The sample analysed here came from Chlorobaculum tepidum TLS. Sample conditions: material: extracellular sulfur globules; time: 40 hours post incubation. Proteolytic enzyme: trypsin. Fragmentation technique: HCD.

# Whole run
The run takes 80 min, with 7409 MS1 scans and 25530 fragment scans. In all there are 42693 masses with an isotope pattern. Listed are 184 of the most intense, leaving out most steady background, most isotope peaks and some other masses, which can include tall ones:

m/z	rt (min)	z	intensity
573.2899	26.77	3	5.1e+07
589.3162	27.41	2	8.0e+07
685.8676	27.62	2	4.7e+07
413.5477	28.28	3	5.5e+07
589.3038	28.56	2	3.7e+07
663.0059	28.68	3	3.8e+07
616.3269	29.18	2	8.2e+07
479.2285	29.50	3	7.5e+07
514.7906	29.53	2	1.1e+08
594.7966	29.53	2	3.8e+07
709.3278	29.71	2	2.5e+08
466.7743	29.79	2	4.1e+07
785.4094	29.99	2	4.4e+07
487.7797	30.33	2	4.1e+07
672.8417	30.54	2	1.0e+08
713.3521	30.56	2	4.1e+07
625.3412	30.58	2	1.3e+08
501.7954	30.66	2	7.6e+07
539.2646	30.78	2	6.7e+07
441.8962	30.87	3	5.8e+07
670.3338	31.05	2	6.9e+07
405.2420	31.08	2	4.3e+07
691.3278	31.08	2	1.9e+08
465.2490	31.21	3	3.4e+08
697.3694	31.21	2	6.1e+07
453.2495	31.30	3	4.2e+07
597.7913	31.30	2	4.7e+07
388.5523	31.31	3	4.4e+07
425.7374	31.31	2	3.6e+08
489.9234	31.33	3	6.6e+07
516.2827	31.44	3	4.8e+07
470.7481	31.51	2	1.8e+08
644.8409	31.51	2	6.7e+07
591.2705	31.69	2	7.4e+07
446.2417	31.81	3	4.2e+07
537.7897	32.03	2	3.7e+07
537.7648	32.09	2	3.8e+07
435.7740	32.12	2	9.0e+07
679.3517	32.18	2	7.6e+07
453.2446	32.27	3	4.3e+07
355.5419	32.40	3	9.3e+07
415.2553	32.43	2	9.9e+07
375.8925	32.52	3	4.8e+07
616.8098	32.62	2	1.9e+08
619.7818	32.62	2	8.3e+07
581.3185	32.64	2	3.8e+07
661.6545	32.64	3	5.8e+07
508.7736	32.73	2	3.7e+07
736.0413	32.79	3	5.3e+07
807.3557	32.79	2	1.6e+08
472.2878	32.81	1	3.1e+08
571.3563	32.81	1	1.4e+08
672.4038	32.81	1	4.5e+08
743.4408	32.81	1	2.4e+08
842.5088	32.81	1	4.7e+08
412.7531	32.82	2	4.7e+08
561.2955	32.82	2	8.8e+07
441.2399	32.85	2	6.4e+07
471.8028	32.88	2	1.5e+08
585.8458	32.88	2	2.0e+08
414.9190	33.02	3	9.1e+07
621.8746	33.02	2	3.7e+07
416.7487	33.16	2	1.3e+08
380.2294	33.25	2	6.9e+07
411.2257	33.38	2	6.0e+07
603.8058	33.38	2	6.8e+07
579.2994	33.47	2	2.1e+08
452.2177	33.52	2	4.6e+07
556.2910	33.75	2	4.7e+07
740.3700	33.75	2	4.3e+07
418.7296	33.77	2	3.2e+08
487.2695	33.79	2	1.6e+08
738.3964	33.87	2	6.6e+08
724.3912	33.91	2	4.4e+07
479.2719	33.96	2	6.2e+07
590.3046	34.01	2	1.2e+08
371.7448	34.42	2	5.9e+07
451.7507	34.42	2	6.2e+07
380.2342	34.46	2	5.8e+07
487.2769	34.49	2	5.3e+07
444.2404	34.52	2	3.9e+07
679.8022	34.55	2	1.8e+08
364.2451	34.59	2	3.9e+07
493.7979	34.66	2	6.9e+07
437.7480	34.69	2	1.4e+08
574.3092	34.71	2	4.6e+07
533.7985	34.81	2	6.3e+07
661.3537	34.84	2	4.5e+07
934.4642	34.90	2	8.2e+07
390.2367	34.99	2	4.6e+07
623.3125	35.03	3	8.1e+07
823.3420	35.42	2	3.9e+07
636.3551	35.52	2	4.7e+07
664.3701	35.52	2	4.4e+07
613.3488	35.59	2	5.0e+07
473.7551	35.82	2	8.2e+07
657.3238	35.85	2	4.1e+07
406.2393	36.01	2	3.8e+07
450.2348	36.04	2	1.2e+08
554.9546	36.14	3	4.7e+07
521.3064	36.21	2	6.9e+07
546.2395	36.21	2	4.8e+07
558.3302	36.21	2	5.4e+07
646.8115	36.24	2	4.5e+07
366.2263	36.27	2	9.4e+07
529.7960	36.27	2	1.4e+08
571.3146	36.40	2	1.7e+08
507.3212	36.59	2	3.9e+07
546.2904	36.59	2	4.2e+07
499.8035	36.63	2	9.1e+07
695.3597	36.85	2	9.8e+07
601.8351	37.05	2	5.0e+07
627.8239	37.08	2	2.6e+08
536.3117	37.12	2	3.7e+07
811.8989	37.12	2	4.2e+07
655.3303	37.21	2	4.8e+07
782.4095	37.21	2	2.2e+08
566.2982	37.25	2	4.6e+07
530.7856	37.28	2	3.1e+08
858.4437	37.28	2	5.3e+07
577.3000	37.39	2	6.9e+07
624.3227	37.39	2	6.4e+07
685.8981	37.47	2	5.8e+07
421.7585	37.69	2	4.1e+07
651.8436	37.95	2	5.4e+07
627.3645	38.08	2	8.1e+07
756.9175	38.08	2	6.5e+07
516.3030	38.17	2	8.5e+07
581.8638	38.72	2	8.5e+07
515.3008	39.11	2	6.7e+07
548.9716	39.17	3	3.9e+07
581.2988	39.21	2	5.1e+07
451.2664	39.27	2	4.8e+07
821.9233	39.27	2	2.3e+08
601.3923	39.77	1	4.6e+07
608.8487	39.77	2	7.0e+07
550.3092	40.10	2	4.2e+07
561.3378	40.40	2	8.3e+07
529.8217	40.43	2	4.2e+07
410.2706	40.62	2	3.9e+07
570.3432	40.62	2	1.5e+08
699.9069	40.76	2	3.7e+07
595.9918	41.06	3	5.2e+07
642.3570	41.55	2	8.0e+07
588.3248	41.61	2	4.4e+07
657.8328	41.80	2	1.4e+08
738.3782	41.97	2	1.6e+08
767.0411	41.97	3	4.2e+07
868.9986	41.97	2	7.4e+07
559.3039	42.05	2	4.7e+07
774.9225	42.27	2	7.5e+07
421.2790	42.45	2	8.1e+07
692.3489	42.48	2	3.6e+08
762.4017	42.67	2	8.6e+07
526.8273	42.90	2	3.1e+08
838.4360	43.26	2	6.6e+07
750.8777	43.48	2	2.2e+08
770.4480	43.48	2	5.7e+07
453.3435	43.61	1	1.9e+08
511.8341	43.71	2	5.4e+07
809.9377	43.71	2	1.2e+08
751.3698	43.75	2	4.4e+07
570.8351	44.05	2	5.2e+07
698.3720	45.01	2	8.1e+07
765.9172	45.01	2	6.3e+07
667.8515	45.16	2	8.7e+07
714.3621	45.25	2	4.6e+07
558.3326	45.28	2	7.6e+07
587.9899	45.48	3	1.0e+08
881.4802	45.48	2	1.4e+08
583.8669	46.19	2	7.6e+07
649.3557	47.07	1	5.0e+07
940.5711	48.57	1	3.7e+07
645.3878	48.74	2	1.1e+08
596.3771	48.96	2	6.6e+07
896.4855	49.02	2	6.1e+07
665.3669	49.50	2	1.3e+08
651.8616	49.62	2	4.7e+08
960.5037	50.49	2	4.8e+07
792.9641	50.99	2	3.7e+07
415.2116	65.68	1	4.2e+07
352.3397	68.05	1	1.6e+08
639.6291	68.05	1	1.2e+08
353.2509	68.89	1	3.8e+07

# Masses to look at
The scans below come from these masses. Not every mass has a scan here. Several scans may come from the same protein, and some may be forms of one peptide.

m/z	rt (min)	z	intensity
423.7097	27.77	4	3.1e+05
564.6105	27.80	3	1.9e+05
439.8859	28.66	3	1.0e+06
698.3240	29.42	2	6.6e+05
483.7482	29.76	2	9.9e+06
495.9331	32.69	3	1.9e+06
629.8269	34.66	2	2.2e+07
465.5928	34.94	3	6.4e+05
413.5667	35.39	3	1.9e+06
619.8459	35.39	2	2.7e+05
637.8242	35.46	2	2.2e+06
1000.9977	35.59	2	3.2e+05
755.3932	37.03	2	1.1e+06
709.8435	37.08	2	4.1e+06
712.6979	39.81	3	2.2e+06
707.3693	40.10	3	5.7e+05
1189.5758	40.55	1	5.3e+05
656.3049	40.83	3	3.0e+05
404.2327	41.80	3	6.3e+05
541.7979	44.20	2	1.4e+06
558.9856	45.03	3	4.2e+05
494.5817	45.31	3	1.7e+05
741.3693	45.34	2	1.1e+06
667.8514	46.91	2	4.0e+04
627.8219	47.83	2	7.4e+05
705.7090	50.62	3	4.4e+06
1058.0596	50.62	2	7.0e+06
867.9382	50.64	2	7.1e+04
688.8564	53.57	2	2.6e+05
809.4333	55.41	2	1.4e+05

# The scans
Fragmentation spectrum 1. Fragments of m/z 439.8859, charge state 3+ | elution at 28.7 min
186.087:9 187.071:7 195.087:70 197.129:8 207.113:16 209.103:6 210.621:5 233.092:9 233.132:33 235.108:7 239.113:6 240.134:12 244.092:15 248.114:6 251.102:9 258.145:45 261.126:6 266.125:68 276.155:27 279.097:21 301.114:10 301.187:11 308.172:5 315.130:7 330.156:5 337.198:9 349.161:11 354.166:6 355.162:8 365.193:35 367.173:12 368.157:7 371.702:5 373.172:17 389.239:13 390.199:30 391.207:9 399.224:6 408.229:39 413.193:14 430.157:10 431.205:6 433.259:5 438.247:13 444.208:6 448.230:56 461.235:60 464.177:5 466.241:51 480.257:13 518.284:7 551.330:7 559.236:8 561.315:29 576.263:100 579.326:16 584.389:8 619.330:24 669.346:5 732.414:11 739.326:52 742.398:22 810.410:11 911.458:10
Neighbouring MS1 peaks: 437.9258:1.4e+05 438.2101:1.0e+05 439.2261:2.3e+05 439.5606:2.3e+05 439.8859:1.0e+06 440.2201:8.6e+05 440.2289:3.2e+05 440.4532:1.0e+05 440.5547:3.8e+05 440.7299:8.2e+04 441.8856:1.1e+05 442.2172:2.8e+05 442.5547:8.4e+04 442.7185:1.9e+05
Interpreted peaks: 276.155: y2 +EK, 390.199: y3 +N, 461.235: y4 +A, 576.263: y5 +D, 739.326: y6 +Y, 195.087: b2 +GH, 266.125: b3 +A, 365.193: b4 +V, 466.241: b5 +T, 579.326: b6 +I, 258.145: y2-H2O, 373.172: y3-NH3, 444.208: y4-NH3, 559.236: y5-NH3, 248.114: b3-H2O, 448.230: b5-H2O, 561.315: b6-H2O, 337.198: a4, 438.247: a5, 551.330: a6, 186.087: int(AN), 187.071: int(DA), 209.103: int(HA), 244.092: int(NE), 251.102: int(YD-CO), 279.097: int(YD), 301.114: int(DAN), 308.172: int(HAV), 315.130: int(ANE), 430.157: int(DANE), 464.177: int(YDAN)
Putative IDs:
#1 GHAVTIYDANEK [very high]

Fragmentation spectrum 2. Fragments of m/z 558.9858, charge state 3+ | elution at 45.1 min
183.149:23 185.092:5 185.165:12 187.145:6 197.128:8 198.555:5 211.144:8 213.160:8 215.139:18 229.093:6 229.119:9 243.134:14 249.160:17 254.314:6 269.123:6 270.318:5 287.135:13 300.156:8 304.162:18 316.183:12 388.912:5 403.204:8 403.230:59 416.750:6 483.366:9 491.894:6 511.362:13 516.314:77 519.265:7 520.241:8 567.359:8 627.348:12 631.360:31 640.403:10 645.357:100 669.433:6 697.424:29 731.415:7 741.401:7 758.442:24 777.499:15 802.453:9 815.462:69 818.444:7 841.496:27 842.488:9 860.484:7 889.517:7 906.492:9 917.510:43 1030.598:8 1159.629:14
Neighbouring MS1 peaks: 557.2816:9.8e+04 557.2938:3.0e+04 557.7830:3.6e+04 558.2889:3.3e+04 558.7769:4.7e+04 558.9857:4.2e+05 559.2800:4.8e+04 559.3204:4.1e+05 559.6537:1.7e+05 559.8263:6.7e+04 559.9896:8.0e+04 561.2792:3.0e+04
Interpreted peaks: 304.162: y2 +ER, 403.230: y3 +V, 516.314: y4 +I, 645.357: y5 +E, 758.442: y6 +L, 815.462: y7 +G, 511.362: b5, 640.403: b6 +E, 697.424: b7 +G, 860.484: b8 +Y, 917.510: b9 +G, 1030.598: b10 +L, 1159.629: b11 +E, 287.135: y2-NH3, 627.348: y5-H2O, 483.366: a5, 669.433: a7, 889.517: a9, 185.165: int(IV-CO), 213.160: int(IV), 215.139: int(LE-CO), 229.119: int(VE), 243.134: int(LE), 300.156: int(GLE)
Putative IDs:
#1 KIVGLEGYGLEIVER [very high]

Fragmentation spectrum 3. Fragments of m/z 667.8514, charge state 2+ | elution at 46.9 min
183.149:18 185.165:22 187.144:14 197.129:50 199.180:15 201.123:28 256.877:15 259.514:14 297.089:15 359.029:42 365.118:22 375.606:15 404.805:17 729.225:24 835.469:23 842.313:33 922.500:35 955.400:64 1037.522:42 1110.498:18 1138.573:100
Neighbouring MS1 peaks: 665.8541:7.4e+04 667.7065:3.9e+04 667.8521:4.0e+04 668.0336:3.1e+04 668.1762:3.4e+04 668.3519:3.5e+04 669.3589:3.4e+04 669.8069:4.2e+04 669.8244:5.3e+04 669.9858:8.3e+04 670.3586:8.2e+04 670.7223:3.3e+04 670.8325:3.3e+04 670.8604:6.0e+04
Interpreted peaks: 835.469: y7, 922.500: y8 +S, 1037.522: y9 +D, 1138.573: y10 +T, 197.129: b2 +PV
Putative IDs:
#1 PVTDSIADFITR [high]

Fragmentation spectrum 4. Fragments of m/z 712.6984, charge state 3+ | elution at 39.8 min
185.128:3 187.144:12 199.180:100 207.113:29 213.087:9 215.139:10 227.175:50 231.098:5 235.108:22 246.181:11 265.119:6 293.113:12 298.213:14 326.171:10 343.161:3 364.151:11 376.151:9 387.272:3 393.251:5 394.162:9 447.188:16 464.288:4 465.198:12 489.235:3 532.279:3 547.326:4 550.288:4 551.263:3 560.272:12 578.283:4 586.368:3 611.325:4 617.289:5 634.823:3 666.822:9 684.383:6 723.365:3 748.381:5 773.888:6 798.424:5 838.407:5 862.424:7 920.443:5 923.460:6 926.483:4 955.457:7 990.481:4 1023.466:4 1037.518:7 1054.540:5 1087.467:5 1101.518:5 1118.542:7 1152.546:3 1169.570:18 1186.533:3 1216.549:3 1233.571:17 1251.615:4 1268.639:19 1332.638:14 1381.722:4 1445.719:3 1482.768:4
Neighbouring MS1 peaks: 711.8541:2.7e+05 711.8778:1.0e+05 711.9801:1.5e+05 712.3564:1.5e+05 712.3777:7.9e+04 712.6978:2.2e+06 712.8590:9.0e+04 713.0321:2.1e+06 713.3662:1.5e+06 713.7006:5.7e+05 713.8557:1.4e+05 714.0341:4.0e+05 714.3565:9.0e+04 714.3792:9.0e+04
Interpreted peaks: 246.181: y2 +VK, 393.251: y3 +F, 464.288: y4 +A, 611.325: y5 +M(ox), 748.381: y6 +H, 862.424: y7 +N, 990.481: y8 +Q, 1118.542: y9 +Q, 1233.571: y10 +D, 617.289: y10++, 1332.638: y11 +V, 666.822: y11++, 1445.719: y12 +I, 723.365: y12++, 773.888: y13++ +T, 838.407: y14++ +E, 955.457: y16++ +AY, 227.175: b2 +LI, 298.213: b3 +A, 547.326: y5-CH4SO, 684.383: y6-CH4SO, 798.424: y7-CH4SO, 926.483: y8-CH4SO, 1054.540: y9-CH4SO, 1101.518: y9-NH3, 551.263: y9-NH3++, 1169.570: y10-CH4SO, 1216.549: y10-NH3, 1268.639: y11-CH4SO, 634.823: y11-CH4SO++, 1381.722: y12-CH4SO, 1482.768: y13-CH4SO, 923.460: y16-CH4SO++, 199.180: a2, 185.128: int(IA), 187.144: int(TI-CO), 207.113: int(AY-CO), 213.087: int(ET-H2O), 215.139: int(TI), 231.098: int(ET), 235.108: int(AY), 265.119: int(YE-CO), 293.113: int(YE), 343.161: int(VDQ), 364.151: int(AYE), 376.151: int(YET-H2O), 394.162: int(YET), 465.198: int(AYET)
Putative IDs:
#1 LIAYETIVDQQNHM(ox)AFVK [very high]

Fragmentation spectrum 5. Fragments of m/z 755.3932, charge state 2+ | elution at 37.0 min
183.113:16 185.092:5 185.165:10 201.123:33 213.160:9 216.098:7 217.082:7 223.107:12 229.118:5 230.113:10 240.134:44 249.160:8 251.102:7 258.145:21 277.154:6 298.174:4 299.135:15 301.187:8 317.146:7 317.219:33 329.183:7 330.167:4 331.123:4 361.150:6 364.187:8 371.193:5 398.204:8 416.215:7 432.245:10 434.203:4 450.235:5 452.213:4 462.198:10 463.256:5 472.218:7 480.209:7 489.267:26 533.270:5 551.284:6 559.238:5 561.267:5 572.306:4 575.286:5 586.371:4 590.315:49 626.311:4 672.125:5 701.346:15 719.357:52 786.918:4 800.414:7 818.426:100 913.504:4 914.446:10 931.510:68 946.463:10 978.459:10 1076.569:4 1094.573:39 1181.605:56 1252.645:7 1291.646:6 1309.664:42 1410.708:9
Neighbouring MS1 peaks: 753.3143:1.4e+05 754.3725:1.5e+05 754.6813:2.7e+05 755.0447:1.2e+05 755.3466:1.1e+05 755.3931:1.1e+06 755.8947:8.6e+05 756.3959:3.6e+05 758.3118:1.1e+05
Interpreted peaks: 317.219: y3 +GLK, 432.245: y4 +D, 489.267: y5 +G, 590.315: y6 +T, 719.357: y7 +E, 818.426: y8 +V, 931.510: y9 +I, 1094.573: y10 +Y, 1181.605: y11 +S, 1252.645: y12 +A, 1309.664: y13 +G, 1410.708: y14 +T, 201.123: b2 +VT, 258.145: b3 +G, 329.183: b4 +A, 416.215: b5 +S, 572.306: y6-H2O, 701.346: y7-H2O, 800.414: y8-H2O, 913.504: y9-H2O, 1076.569: y10-H2O, 1291.646: y13-H2O, 183.113: b2-H2O, 240.134: b3-H2O, 398.204: b5-H2O, 561.267: b6-H2O, 301.187: a4, 185.165: int(IV-CO), 213.160: int(IV), 216.098: int(GAS), 223.107: int(SY-CO), 229.118: int(VE), 230.113: int(TGA), 249.160: int(YI-CO), 251.102: int(SY), 277.154: int(YI), 317.146: int(TGAS), 330.167: int(VET), 331.123: int(TGDG), 364.187: int(SYI), 463.256: int(SYIV)
Putative IDs:
#1 VTGASYIVETGDGLK [very high]

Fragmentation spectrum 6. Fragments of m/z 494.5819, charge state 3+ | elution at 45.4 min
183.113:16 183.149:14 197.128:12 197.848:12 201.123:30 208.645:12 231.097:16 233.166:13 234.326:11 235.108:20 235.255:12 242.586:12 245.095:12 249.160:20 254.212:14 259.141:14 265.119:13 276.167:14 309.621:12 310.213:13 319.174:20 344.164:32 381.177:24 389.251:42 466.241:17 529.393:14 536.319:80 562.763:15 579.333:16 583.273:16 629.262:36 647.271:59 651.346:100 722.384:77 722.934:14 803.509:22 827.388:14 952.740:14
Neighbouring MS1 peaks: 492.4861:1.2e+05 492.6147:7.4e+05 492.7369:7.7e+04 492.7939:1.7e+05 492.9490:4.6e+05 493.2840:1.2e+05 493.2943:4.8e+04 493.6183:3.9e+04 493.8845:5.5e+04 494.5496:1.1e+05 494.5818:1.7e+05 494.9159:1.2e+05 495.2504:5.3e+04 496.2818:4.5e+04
Interpreted peaks: 276.167: y2 +TR, 389.251: y3 +I, 536.319: y4 +F, 651.346: y5 +D, 722.384: y6 +A, 245.095: b2 +M(ox)P, 344.164: b3 +V, 647.271: b6 +TDS, 259.141: y2-NH3, 583.273: b6-CH4SO, 629.262: b6-H2O, 183.113: int(VT-H2O), 197.128: int(PV), 201.123: int(VT)
Putative IDs:
#1 M(ox)PVTDSIADFITR [very high]

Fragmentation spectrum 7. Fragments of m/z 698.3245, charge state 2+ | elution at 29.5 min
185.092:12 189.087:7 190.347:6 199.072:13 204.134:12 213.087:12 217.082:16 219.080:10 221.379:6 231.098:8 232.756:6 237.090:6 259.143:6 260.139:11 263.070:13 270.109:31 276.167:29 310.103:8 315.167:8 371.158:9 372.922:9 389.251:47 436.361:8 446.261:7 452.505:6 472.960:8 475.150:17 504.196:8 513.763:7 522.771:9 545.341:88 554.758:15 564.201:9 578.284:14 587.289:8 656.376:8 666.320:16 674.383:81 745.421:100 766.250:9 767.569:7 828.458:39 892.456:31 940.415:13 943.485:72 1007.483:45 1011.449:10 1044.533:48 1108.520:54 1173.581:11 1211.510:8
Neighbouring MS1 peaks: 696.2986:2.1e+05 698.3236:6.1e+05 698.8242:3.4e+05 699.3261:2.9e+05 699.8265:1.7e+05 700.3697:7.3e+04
Interpreted peaks: 276.167: y2 +TR, 389.251: y3 +I, 545.341: y5 +GV, 674.383: y6 +E, 745.421: y7 +A, 892.456: y8 +M(ox), 1007.483: y9 +D, 504.196: b5, 259.143: y2-NH3, 656.376: y6-H2O, 828.458: y8-CH4SO, 943.485: y9-CH4SO, 1044.533: y10-CH4SO, 1173.581: y11-CH4SO, 270.109: b3-H2O, 371.158: b4-H2O, 189.087: int(SE-CO), 199.072: int(SE-H2O), 213.087: int(ET-H2O), 217.082: int(SE), 219.080: int(M(ox)A), 231.098: int(ET), 263.070: int(DM(ox))
Putative IDs:
#1 ASETDM(ox)AEGVITR [very high]

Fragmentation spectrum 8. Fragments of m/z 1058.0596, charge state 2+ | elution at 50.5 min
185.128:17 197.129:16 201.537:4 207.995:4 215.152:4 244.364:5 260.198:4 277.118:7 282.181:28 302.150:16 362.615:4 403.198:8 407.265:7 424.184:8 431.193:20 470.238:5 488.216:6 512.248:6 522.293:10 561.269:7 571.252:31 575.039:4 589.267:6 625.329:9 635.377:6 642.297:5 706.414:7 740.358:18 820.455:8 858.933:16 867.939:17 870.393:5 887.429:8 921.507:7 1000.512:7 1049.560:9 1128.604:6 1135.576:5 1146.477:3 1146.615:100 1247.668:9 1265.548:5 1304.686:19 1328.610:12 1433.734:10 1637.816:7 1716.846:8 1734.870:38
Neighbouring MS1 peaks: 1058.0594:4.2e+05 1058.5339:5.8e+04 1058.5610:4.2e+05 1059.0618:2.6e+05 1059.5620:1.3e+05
Interpreted peaks: 260.198: y2 +LK, 407.265: y3 +F, 522.293: y4 +D, 635.377: y5 +I, 706.414: y6 +A, 820.455: y7 +N, 921.507: y8 +T, 1049.560: y10 +GA, 1146.615: y11 +P, 1247.668: y12 +T, 1304.686: y13 +G, 1433.734: y14 +E, 1637.816: y16 +GF, 1734.870: y17 +P, 867.939: y17++, 185.128: b2 +AL, 282.181: b3 +P, 1128.604: y11-H2O, 1716.846: y17-H2O, 858.933: y17-H2O++, 197.129: int(PV), 277.118: int(FE), 302.150: int(PGF), 431.193: int(PGFE), 488.216: int(PGFEG), 512.248: int(PGATNA)
Putative IDs:
#1 ALPVPGFEGTPGATNAIDFLK [very high]

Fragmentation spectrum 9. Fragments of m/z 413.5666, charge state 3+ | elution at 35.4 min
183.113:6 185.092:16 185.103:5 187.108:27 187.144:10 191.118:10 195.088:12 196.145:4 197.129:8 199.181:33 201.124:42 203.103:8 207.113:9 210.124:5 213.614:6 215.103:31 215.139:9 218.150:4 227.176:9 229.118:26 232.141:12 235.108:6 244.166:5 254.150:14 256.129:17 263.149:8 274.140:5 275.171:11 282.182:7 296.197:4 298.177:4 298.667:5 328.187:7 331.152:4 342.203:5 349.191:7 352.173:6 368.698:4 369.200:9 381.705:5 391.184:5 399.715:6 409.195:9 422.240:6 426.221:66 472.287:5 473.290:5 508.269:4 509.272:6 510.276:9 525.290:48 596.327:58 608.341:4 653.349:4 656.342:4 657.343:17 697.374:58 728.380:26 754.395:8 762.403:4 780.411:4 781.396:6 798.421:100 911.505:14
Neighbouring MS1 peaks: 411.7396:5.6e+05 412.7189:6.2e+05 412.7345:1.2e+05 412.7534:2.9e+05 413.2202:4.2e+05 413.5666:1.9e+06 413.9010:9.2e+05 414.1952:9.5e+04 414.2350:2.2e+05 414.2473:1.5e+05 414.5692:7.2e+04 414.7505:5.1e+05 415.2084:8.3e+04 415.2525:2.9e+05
Interpreted peaks: 232.141: y2 +GR, 369.200: y3 +H, 185.103: y3++, 426.221: y4 +G, 213.614: y4++, 525.290: y5 +V, 263.149: y5++, 596.327: y6 +A, 298.667: y6++, 697.374: y7 +T, 349.191: y7++, 798.421: y8 +T, 399.715: y8++, 911.505: y9 +I, 342.203: y10+++ +L, 215.103: b2 +VD, 328.187: b3 +L, 352.173: y3-NH3, 409.195: y4-NH3, 780.411: y8-H2O, 781.396: y8-NH3, 187.108: a2, 185.092: int(TT-H2O), 187.144: int(IT-CO), 195.088: int(GH), 197.129: int(IT-H2O), 199.181: int(LI-CO), 201.124: int(DL-CO), 203.103: int(TT), 215.139: int(IT), 227.176: int(LI), 229.118: int(DL), 256.129: int(TTA-H2O), 274.140: int(TTA)
Putative IDs:
#1 VDLITTAVGHGR [very high]

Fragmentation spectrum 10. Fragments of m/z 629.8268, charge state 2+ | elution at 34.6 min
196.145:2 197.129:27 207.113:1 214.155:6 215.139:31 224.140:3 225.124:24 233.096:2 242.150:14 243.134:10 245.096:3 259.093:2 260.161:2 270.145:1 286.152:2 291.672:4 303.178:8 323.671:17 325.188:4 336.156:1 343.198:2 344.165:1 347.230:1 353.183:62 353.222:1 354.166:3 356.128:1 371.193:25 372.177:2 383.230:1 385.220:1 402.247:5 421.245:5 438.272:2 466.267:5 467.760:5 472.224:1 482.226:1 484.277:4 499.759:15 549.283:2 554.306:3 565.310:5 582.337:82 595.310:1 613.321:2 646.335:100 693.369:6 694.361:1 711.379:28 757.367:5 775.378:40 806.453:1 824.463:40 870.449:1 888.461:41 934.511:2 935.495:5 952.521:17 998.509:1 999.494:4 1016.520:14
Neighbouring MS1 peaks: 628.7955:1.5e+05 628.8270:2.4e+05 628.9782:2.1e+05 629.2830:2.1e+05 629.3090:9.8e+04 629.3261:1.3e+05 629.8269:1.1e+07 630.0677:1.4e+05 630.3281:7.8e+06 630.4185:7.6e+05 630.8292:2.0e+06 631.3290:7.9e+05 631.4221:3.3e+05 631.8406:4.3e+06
Interpreted peaks: 303.178: y2 +QR, 402.247: y3 +V, 549.283: y4 +M(ox), 646.335: y5 +P, 323.671: y5++, 775.378: y6 +E, 888.461: y7 +L, 1016.520: y8 +Q, 565.310: y9++ +L, 243.134: b2 +EL, 371.193: b3 +Q, 484.277: b4 +L, 613.321: b5 +E, 286.152: y2-NH3, 385.220: y3-NH3, 582.337: y5-CH4SO, 291.672: y5-CH4SO++, 711.379: y6-CH4SO, 757.367: y6-H2O, 824.463: y7-CH4SO, 870.449: y7-H2O, 952.521: y8-CH4SO, 998.509: y8-H2O, 999.494: y8-NH3, 499.759: y8-H2O++, 225.124: b2-H2O, 353.183: b3-H2O, 354.166: b3-NH3, 466.267: b4-H2O, 595.310: b5-H2O, 215.139: a2, 343.198: a3, 214.155: int(LQ-CO), 242.150: int(LQ), 245.096: int(PM(ox)), 344.165: int(PM(ox)V), 472.224: int(PM(ox)VQ)
Putative IDs:
#1 ELQLEPM(ox)VQR [very high]

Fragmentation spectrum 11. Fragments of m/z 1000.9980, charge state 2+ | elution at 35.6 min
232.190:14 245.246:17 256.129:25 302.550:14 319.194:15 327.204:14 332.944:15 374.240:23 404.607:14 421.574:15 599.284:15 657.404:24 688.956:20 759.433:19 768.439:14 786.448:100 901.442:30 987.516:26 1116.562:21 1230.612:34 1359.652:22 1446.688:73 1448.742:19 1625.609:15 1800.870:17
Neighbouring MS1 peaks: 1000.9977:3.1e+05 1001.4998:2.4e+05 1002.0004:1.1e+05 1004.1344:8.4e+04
Interpreted peaks: 987.516: y10, 1116.562: y11 +E, 1230.612: y12 +N, 1359.652: y13 +E, 1446.688: y14 +S, 1800.870: y18, 256.129: int(PGT), 327.204: int(NLV)
Putative IDs:
#1 TVPGTVSENEGSNLVAVGDR [high]

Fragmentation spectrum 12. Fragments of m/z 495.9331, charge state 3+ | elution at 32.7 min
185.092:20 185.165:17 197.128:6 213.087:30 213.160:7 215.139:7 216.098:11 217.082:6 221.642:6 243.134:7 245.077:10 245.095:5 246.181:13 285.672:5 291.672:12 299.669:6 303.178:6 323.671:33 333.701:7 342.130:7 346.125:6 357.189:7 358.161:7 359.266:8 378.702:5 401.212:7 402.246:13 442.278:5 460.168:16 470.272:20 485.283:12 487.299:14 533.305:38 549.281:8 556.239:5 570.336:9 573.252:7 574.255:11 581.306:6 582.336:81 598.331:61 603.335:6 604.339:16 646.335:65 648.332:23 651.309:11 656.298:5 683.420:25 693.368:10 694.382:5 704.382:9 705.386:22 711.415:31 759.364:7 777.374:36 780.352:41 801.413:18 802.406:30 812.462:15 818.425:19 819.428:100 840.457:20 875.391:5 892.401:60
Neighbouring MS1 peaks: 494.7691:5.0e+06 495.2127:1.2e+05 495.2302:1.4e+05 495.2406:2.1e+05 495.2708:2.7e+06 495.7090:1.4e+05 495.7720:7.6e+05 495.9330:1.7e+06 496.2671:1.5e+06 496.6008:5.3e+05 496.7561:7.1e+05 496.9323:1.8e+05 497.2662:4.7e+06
Against scan 10, this peptide measures about 227.14 Da heavier. The peaks in common include scan 10's y2, y3, y4, y5 and y5++. Shifted by that mass: that scan's b2 to 470.272 (b4 here), b3 to 598.331 (b5 here), b4 to 711.415 (b6 here), b5 to 840.457 (b7 here).
Interpreted peaks: 303.178: y2 +QR, 402.246: y3 +V, 549.281: y4 +M(ox), 646.335: y5 +P, 323.671: y5++, 357.189: b3 +ARE, 470.272: b4 +L, 598.331: b5 +Q, 299.669: b5++, 711.415: b6 +L, 840.457: b7 +E, 485.283: y4-CH4SO, 582.336: y5-CH4SO, 291.672: y5-CH4SO++, 581.306: b5-NH3, 694.382: b6-NH3, 442.278: a4, 570.336: a5, 683.420: a6, 812.462: a7
Putative IDs:
#1 ARELQLEPM(ox)VQR [very high]
Probable second peptide in the scan: GINTDELVK, charge 2, m/z 494.77; its peaks: 246.181: y2, 359.266: y3, 603.335: y5, 704.382: y6, 818.425: y7

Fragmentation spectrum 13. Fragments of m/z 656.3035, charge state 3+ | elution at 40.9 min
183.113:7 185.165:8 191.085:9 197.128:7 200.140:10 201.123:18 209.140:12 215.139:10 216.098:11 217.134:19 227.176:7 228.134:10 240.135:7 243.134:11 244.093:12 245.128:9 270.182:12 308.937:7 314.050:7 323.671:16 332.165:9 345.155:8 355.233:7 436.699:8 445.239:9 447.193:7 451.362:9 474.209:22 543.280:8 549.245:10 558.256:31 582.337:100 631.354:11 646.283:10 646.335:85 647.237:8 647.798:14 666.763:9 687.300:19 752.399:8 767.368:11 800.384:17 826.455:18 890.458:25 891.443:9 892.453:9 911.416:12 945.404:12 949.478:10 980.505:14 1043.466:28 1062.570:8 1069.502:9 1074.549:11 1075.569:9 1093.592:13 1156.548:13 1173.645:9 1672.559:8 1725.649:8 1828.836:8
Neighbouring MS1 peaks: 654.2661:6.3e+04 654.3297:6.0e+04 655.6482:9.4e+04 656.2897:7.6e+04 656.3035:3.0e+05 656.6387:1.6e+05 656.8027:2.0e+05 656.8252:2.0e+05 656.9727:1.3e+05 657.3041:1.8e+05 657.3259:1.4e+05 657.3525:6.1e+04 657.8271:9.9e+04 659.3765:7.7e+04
Interpreted peaks: 646.335: y6, 323.671: y6++, 890.458: y8 +PF, 345.155: b3 +SAW, 646.283: b6 +ETA, 582.337: y6-CH4SO, 826.455: y8-CH4SO, 945.404: b9-H2O
Putative IDs:
#1 SAWETATDTNPFPAVM(ox)GR [low]

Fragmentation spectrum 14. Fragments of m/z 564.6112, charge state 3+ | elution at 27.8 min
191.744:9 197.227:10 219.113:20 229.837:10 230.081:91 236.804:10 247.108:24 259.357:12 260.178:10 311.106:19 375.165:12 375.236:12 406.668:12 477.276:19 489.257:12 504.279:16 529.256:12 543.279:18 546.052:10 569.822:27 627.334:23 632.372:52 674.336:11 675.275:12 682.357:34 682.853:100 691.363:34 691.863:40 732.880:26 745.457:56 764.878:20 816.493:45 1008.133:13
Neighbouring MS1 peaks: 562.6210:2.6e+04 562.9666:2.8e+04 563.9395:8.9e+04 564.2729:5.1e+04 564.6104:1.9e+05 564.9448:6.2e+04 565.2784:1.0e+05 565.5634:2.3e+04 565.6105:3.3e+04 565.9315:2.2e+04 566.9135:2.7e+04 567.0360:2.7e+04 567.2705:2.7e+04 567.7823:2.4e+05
Interpreted peaks: 375.236: y3 +ISR, 504.279: y4 +E, 632.372: y5 +K, 745.457: y6 +I, 816.493: y7 +A, 477.276: y8++ +H, 569.822: y10++ +GQ, 627.334: y11++ +D, 691.363: y12++ +Q, 764.878: y13++ +M(ox), 311.106: b2 +YM(ox), 682.357: y12-H2O++, 682.853: y12-NH3++, 732.880: y13-CH4SO++, 247.108: b2-CH4SO, 375.165: b3-CH4SO, 675.275: b6-CH4SO, 543.279: precursor-CH4SO+++, 691.863: y12++ iso1
Putative IDs:
#1 YM(ox)QDGQHAIKEISR [very high]

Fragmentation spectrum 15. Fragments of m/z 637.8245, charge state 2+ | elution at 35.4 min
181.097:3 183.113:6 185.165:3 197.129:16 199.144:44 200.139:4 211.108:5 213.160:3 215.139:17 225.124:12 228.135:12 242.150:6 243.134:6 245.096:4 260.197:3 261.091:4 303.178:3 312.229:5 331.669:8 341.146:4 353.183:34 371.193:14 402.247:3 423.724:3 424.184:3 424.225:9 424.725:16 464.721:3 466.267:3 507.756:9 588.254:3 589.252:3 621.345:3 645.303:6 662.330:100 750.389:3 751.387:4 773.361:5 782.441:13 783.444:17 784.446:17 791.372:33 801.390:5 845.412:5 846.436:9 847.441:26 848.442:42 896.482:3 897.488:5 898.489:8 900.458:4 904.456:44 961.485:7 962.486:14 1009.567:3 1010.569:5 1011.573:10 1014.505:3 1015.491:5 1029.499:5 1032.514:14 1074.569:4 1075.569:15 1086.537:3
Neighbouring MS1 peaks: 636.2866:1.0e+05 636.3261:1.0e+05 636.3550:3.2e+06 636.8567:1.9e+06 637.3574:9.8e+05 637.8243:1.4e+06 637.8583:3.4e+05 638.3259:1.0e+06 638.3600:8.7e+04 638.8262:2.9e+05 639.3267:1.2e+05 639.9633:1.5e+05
Compared with scan 10, the neutral mass is about 16.00 Da heavier. The peaks in common include scan 10's b2, b3, y2 and y3. Moved by the same mass, divided by the ion's charge: scan 10's y5 to 662.330, y5++ to 331.669, y6 to 791.372, y7 to 904.456, y8 to 1032.514.
Interpreted peaks: 303.178: y2 +QR, 402.247: y3 +V, 662.330: y5 +PM(diox), 331.669: y5++, 791.372: y6 +E, 904.456: y7 +L, 1032.514: y8 +Q, 243.134: b2 +EL, 371.193: b3 +Q, 645.303: y5-NH3, 773.361: y6-H2O, 1014.505: y8-H2O, 1015.491: y8-NH3, 507.756: y8-H2O++, 225.124: b2-H2O, 353.183: b3-H2O, 466.267: b4-H2O, 215.139: a2, 200.139: int(VQ-CO), 228.135: int(VQ), 242.150: int(LQ), 261.091: int(PM(diox))
Putative IDs:
#1 ELQLEPM(diox)VQR [high]

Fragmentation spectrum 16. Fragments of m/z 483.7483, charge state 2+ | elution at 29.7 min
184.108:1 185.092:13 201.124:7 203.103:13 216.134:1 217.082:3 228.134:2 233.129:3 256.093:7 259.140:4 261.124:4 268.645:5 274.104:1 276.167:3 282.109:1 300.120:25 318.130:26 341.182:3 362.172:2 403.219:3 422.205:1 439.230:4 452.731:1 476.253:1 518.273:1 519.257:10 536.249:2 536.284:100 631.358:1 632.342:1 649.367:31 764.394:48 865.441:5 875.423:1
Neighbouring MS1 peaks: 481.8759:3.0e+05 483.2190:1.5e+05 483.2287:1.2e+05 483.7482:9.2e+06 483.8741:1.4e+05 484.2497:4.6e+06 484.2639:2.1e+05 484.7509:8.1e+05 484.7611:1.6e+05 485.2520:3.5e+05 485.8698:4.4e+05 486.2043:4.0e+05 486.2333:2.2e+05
Interpreted peaks: 276.167: y2 +TR, 439.230: y3 +Y, 536.284: y4 +P, 268.645: y4++, 649.367: y5 +I, 764.394: y6 +D, 865.441: y7 +T, 203.103: b2 +TT, 318.130: b3 +D, 259.140: y2-NH3, 422.205: y3-NH3, 518.273: y4-H2O, 519.257: y4-NH3, 631.358: y5-H2O, 632.342: y5-NH3, 185.092: b2-H2O, 300.120: b3-H2O, 217.082: int(TD), 233.129: int(PY-CO), 261.124: int(PY), 362.172: int(PYT)
Putative IDs:
#1 TTDIPYTR [very high]

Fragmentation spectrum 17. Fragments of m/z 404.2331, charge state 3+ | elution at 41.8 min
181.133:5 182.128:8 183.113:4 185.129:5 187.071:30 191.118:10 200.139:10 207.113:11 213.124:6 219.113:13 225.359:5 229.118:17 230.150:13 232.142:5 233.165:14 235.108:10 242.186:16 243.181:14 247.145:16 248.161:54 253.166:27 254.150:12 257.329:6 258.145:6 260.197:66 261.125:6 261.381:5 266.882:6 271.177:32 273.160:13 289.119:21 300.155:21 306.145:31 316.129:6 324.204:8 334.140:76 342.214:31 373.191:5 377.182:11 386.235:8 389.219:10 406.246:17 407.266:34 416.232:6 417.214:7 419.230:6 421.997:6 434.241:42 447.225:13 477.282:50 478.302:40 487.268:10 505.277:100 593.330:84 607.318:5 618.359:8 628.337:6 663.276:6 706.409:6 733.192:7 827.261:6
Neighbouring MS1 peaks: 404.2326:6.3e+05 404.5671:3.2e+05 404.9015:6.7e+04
Interpreted peaks: 260.197: y2 +LK, 407.266: y3 +F, 478.302: y4 +A, 593.330: y5 +D, 706.409: y6 +I, 200.139: b2 +KA, 271.177: b3 +A, 434.241: b4 +Y, 505.277: b5 +A, 618.359: b6 +I, 242.186: y2-H2O, 182.128: b2-H2O, 183.113: b2-NH3, 253.166: b3-H2O, 254.150: b3-NH3, 416.232: b4-H2O, 417.214: b4-NH3, 487.268: b5-H2O, 243.181: a3, 406.246: a4, 477.282: a5, 185.129: int(AI), 187.071: int(DA), 191.118: int(AF-CO), 207.113: int(AY-CO), 219.113: int(AF), 229.118: int(ID), 235.108: int(AY), 300.155: int(AID), 306.145: int(AAY), 334.140: int(DAF), 377.182: int(AAYA), 419.230: int(AYAI), 447.225: int(IDAF)
Putative IDs:
#1 KAAYAIDAFLK [very high]

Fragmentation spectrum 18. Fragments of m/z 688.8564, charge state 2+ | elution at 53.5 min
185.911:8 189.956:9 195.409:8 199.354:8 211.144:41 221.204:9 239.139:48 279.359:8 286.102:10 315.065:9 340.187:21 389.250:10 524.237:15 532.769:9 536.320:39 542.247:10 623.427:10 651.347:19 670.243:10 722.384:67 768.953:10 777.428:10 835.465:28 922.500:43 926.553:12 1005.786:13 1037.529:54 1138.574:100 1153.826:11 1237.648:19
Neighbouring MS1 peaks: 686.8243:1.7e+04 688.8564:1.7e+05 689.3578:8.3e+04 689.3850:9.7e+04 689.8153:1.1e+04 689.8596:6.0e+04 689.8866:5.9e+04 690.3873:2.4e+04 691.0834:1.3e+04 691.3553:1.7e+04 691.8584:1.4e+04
Compared with scan 3, the neutral mass is about 42.01 Da heavier. Shared peaks include that scan's y7, y8, y9 and y10. Shifted by that mass: scan 3's b2 to 239.139.
Interpreted peaks: 389.250: y3 +ITR, 536.320: y4 +F, 651.347: y5 +D, 722.384: y6 +A, 835.465: y7 +I, 922.500: y8 +S, 1037.529: y9 +D, 1138.574: y10 +T, 1237.648: y11 +V, 239.139: b2 +(ac)-PV, 340.187: b3 +T, 542.247: b5 +DS, 524.237: b5-H2O, 211.144: a2
Putative IDs:
#1 (ac)-PVTDSIADFITR [very high]

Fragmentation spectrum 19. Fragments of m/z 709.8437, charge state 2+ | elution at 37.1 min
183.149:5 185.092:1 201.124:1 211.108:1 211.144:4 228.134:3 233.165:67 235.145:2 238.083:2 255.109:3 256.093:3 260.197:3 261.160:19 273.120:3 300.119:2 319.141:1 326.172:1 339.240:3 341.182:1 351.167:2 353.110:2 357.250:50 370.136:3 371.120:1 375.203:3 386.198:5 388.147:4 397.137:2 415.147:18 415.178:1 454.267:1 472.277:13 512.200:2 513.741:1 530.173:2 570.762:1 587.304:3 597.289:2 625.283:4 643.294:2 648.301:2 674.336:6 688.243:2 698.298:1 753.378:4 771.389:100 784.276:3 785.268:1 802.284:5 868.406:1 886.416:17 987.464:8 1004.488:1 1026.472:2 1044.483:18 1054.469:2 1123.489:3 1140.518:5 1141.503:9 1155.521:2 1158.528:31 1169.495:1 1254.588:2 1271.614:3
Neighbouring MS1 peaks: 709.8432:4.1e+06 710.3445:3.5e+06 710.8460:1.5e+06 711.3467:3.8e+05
Interpreted peaks: 260.197: y2 +LK, 357.250: y3 +P, 472.277: y4 +D, 587.304: y5 +D, 674.336: y6 +S, 771.389: y7 +P, 386.198: y7++, 886.416: y8 +D, 987.464: y9 +T, 1044.483: y10 +G, 1158.528: y11 +N, 1271.614: y12 +L, 261.160: b2 +FL, 375.203: b3 +N, 648.301: b6 +GTD, 339.240: y3-H2O, 454.267: y4-H2O, 753.378: y7-H2O, 868.406: y8-H2O, 1026.472: y10-H2O, 513.741: y10-H2O++, 1140.518: y11-H2O, 1141.503: y11-NH3, 570.762: y11-H2O++, 233.165: a2, 183.149: int(PL-CO), 185.092: int(PS), 211.144: int(PL), 228.134: int(LN), 255.109: int(NGT-H2O), 273.120: int(NGT), 300.119: int(DPS), 326.172: int(DPL), 388.147: int(NGTD), 415.147: int(DPSD), 512.200: int(PSDDP), 625.283: int(PSDDPL)
Putative IDs:
#1 FLNGTDPSDDPLK [very high]

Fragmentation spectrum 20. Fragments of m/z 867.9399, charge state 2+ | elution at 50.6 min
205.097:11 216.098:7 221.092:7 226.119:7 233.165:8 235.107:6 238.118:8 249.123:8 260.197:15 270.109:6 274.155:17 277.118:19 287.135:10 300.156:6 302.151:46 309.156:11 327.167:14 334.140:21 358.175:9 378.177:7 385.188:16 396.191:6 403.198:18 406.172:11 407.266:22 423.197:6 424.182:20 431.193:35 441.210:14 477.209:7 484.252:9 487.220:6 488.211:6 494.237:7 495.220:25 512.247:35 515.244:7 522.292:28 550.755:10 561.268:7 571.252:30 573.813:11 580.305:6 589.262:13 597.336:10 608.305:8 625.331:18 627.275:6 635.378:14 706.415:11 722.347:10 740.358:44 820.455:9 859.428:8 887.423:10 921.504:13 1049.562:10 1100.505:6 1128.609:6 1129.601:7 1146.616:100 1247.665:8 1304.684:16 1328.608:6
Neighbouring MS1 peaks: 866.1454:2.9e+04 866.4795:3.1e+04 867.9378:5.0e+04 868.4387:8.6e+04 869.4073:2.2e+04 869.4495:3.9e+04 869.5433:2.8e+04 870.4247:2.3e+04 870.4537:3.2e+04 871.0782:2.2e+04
Compared with scan 8, this peptide measures about 380.24 Da lighter. The two peak together, so the shorter may have broken off the longer in the ion source. Recurring here: that scan's y5, y6, y7, y8, y10, y11, y12 and y13.
Interpreted peaks: 260.197: y2 +LK, 407.266: y3 +F, 522.292: y4 +D, 635.378: y5 +I, 706.415: y6 +A, 820.455: y7 +N, 921.504: y8 +T, 1049.562: y10 +GA, 1146.616: y11 +P, 573.813: y11++, 1247.665: y12 +T, 1304.684: y13 +G, 302.151: b3 +PGF, 431.193: b4 +E, 488.211: b5 +G, 589.262: b6 +T, 1100.505: b12, 1328.608: b14 +ID, 1128.609: y11-H2O, 571.252: b6-H2O, 274.155: a3, 403.198: a4, 561.268: a6, 859.428: precursor-NH3++, 205.097: int(GF), 216.098: int(TN), 226.119: int(PGA), 249.123: int(FE-CO), 277.118: int(FE), 287.135: int(ATN), 300.156: int(AID), 327.167: int(TPGA), 334.140: int(GFE), 358.175: int(ATNA), 441.210: int(PGATN), 512.247: int(PGATNA)
Putative IDs:
#1 PGFEGTPGATNAIDFLK [very high]

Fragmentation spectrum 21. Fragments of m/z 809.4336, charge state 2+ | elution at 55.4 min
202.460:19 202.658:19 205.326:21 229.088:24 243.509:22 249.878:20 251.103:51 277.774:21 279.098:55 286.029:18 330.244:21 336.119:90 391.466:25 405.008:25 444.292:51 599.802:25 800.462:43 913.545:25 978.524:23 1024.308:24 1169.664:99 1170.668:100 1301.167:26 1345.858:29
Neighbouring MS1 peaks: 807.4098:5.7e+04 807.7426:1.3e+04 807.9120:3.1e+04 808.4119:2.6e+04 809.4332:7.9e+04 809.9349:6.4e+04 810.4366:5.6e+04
Interpreted peaks: 444.292: y4, 800.462: y7 +LQD, 913.545: y8 +I, 1169.664: y11 +GAQ, 279.098: b2 +DY, 336.119: b3 +G, 251.103: a2, 1170.668: y11 iso1
Putative IDs:
#1 DYGIGAQILQDLGVR [high]

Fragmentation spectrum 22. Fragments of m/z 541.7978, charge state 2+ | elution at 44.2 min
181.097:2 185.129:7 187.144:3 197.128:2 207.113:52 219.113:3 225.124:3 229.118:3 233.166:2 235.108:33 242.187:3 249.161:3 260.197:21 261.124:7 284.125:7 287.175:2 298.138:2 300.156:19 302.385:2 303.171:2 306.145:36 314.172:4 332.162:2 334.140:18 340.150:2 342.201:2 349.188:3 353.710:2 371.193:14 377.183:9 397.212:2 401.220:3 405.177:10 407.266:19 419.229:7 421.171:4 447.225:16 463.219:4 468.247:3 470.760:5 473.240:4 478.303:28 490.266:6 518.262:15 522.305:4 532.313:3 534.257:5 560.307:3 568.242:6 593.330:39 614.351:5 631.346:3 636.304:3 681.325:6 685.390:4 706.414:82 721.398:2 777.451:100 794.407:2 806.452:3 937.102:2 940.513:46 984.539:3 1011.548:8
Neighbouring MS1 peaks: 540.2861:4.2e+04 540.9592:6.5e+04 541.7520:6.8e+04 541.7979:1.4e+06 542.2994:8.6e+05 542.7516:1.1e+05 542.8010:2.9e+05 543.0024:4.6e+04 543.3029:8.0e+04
Against scan 17, this peptide measures about 128.10 Da lighter. Recurring here: that scan's y2, y3, y4, y5 and y6. Shifted by that mass: scan 17's b4 to 306.145 (b3 here), b5 to 377.183 (b4 here), b6 to 490.266 (b5 here).
Interpreted peaks: 260.197: y2 +LK, 407.266: y3 +F, 478.303: y4 +A, 593.330: y5 +D, 706.414: y6 +I, 353.710: y6++, 777.451: y7 +A, 940.513: y8 +Y, 470.760: y8++, 1011.548: y9 +A, 306.145: b3 +AAY, 377.183: b4 +A, 490.266: b5 +I, 242.187: y2-H2O, 349.188: a4, 185.129: int(AI), 207.113: int(AY-CO), 219.113: int(AF), 229.118: int(ID), 235.108: int(AY), 300.156: int(AID), 334.140: int(DAF), 371.193: int(AIDA), 419.229: int(AYAI), 447.225: int(IDAF), 463.219: int(YAID)
Putative IDs:
#1 AAYAIDAFLK [very high]

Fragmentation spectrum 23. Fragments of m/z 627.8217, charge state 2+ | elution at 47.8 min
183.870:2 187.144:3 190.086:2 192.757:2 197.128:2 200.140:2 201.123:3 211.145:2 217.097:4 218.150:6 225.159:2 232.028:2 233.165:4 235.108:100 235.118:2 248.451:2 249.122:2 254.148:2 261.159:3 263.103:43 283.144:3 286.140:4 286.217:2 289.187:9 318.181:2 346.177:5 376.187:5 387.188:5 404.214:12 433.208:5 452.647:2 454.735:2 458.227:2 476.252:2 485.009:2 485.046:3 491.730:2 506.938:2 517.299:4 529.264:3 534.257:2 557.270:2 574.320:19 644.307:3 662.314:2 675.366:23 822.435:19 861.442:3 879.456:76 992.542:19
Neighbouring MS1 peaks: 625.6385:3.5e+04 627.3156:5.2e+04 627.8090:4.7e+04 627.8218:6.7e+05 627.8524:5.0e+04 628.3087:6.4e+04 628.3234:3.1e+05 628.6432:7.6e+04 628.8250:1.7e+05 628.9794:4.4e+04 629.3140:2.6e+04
Interpreted peaks: 218.150: y2 +AK, 289.187: y3 +A, 404.214: y4 +D, 517.299: y5 +L, 574.320: y6 +G, 675.366: y7 +T, 822.435: y8 +F, 879.456: y9 +G, 992.542: y10 +L, 263.103: b2 +DF, 376.187: b3 +L, 433.208: b4 +G, 200.140: y2-H2O, 201.123: y2-NH3, 387.188: y4-NH3, 861.442: y9-H2O, 235.108: a2, 233.165: int(FL-CO), 249.122: int(FT), 261.159: int(FL), 286.140: int(GLD), 318.181: int(FLG)
Putative IDs:
#1 DFLGFTGLDAAK [very high]

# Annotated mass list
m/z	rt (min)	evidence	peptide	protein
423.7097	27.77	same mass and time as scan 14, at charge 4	YM(ox)QDGQHAIKEISR	rpsH
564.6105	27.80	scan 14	YM(ox)QDGQHAIKEISR	rpsH
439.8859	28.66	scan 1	GHAVTIYDANEK	Iron-sulfur cluster-binding protein, gltD family (Q8KAB6)
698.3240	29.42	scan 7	ASETDM(ox)AEGVITR	rsgA
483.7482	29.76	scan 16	TTDIPYTR	rpsH
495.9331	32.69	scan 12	ARELQLEPM(ox)VQR	ribBA
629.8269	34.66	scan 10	ELQLEPM(ox)VQR	ribBA
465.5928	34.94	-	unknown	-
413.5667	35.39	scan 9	VDLITTAVGHGR	Iron-sulfur cluster-binding protein, gltD family (Q8KAB6)
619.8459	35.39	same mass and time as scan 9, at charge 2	VDLITTAVGHGR	Iron-sulfur cluster-binding protein, gltD family (Q8KAB6)
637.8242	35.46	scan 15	ELQLEPM(diox)VQR	ribBA
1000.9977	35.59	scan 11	TVPGTVSENEGSNLVAVGDR	rsgA
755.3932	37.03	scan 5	VTGASYIVETGDGLK	rsgA
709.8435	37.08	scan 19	FLNGTDPSDDPLK	Iron-sulfur cluster-binding protein, gltD family (Q8KAB6)
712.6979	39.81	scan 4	LIAYETIVDQQNHM(ox)AFVK	ribBA
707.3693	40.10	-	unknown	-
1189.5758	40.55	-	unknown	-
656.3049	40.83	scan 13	SAWETATDTNPFPAVM(ox)GR (uncertain)	Iron-sulfur cluster-binding protein, gltD family (Q8KAB6), if the peptide is right
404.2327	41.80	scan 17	KAAYAIDAFLK	Iron-sulfur cluster-binding protein, gltD family (Q8KAB6)
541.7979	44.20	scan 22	AAYAIDAFLK	Iron-sulfur cluster-binding protein, gltD family (Q8KAB6)
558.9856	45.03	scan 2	KIVGLEGYGLEIVER	ribBA
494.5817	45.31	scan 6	M(ox)PVTDSIADFITR	rpsH
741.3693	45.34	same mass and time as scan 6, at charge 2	M(ox)PVTDSIADFITR	rpsH
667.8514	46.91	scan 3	PVTDSIADFITR	rpsH
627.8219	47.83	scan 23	DFLGFTGLDAAK	argF
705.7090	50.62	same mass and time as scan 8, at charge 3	ALPVPGFEGTPGATNAIDFLK	Iron-sulfur cluster-binding protein, gltD family (Q8KAB6)
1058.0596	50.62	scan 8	ALPVPGFEGTPGATNAIDFLK	Iron-sulfur cluster-binding protein, gltD family (Q8KAB6)
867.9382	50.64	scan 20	PGFEGTPGATNAIDFLK	Iron-sulfur cluster-binding protein, gltD family (Q8KAB6)
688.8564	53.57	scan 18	(ac)-PVTDSIADFITR	rpsH
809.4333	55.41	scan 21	DYGIGAQILQDLGVR	ribBA

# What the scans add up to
- Scans 1, 8, 9, 17, 19, 20 and 22: 7 peptides of Iron-sulfur cluster-binding protein, gltD family (CT2247, Q8KAB6). These scans cover residues 65-77, 165-176, 242-262 and 430-452 of its 577 residues. Scan 13 may belong here too.
- Scans 2, 4, 10, 12, 15 and 21: 5 peptides of Riboflavin biosynthesis protein RibBA (ribBA, Q8KC35). These scans cover residues 69-80, 228-245, 337-351 and 362-376 of its 427 residues.
- Scans 3, 6, 14, 16 and 18: 4 peptides of Small ribosomal subunit protein uS8 (rpsH, P59031). These scans cover residues 1-13, 24-31 and 66-79 of its 131 residues.
- Scans 5, 7 and 11: 3 peptides of Small ribosomal subunit biogenesis GTPase RsgA (rsgA, Q8KC52). These scans cover residues 12-26, 31-50 and 57-69 of its 311 residues.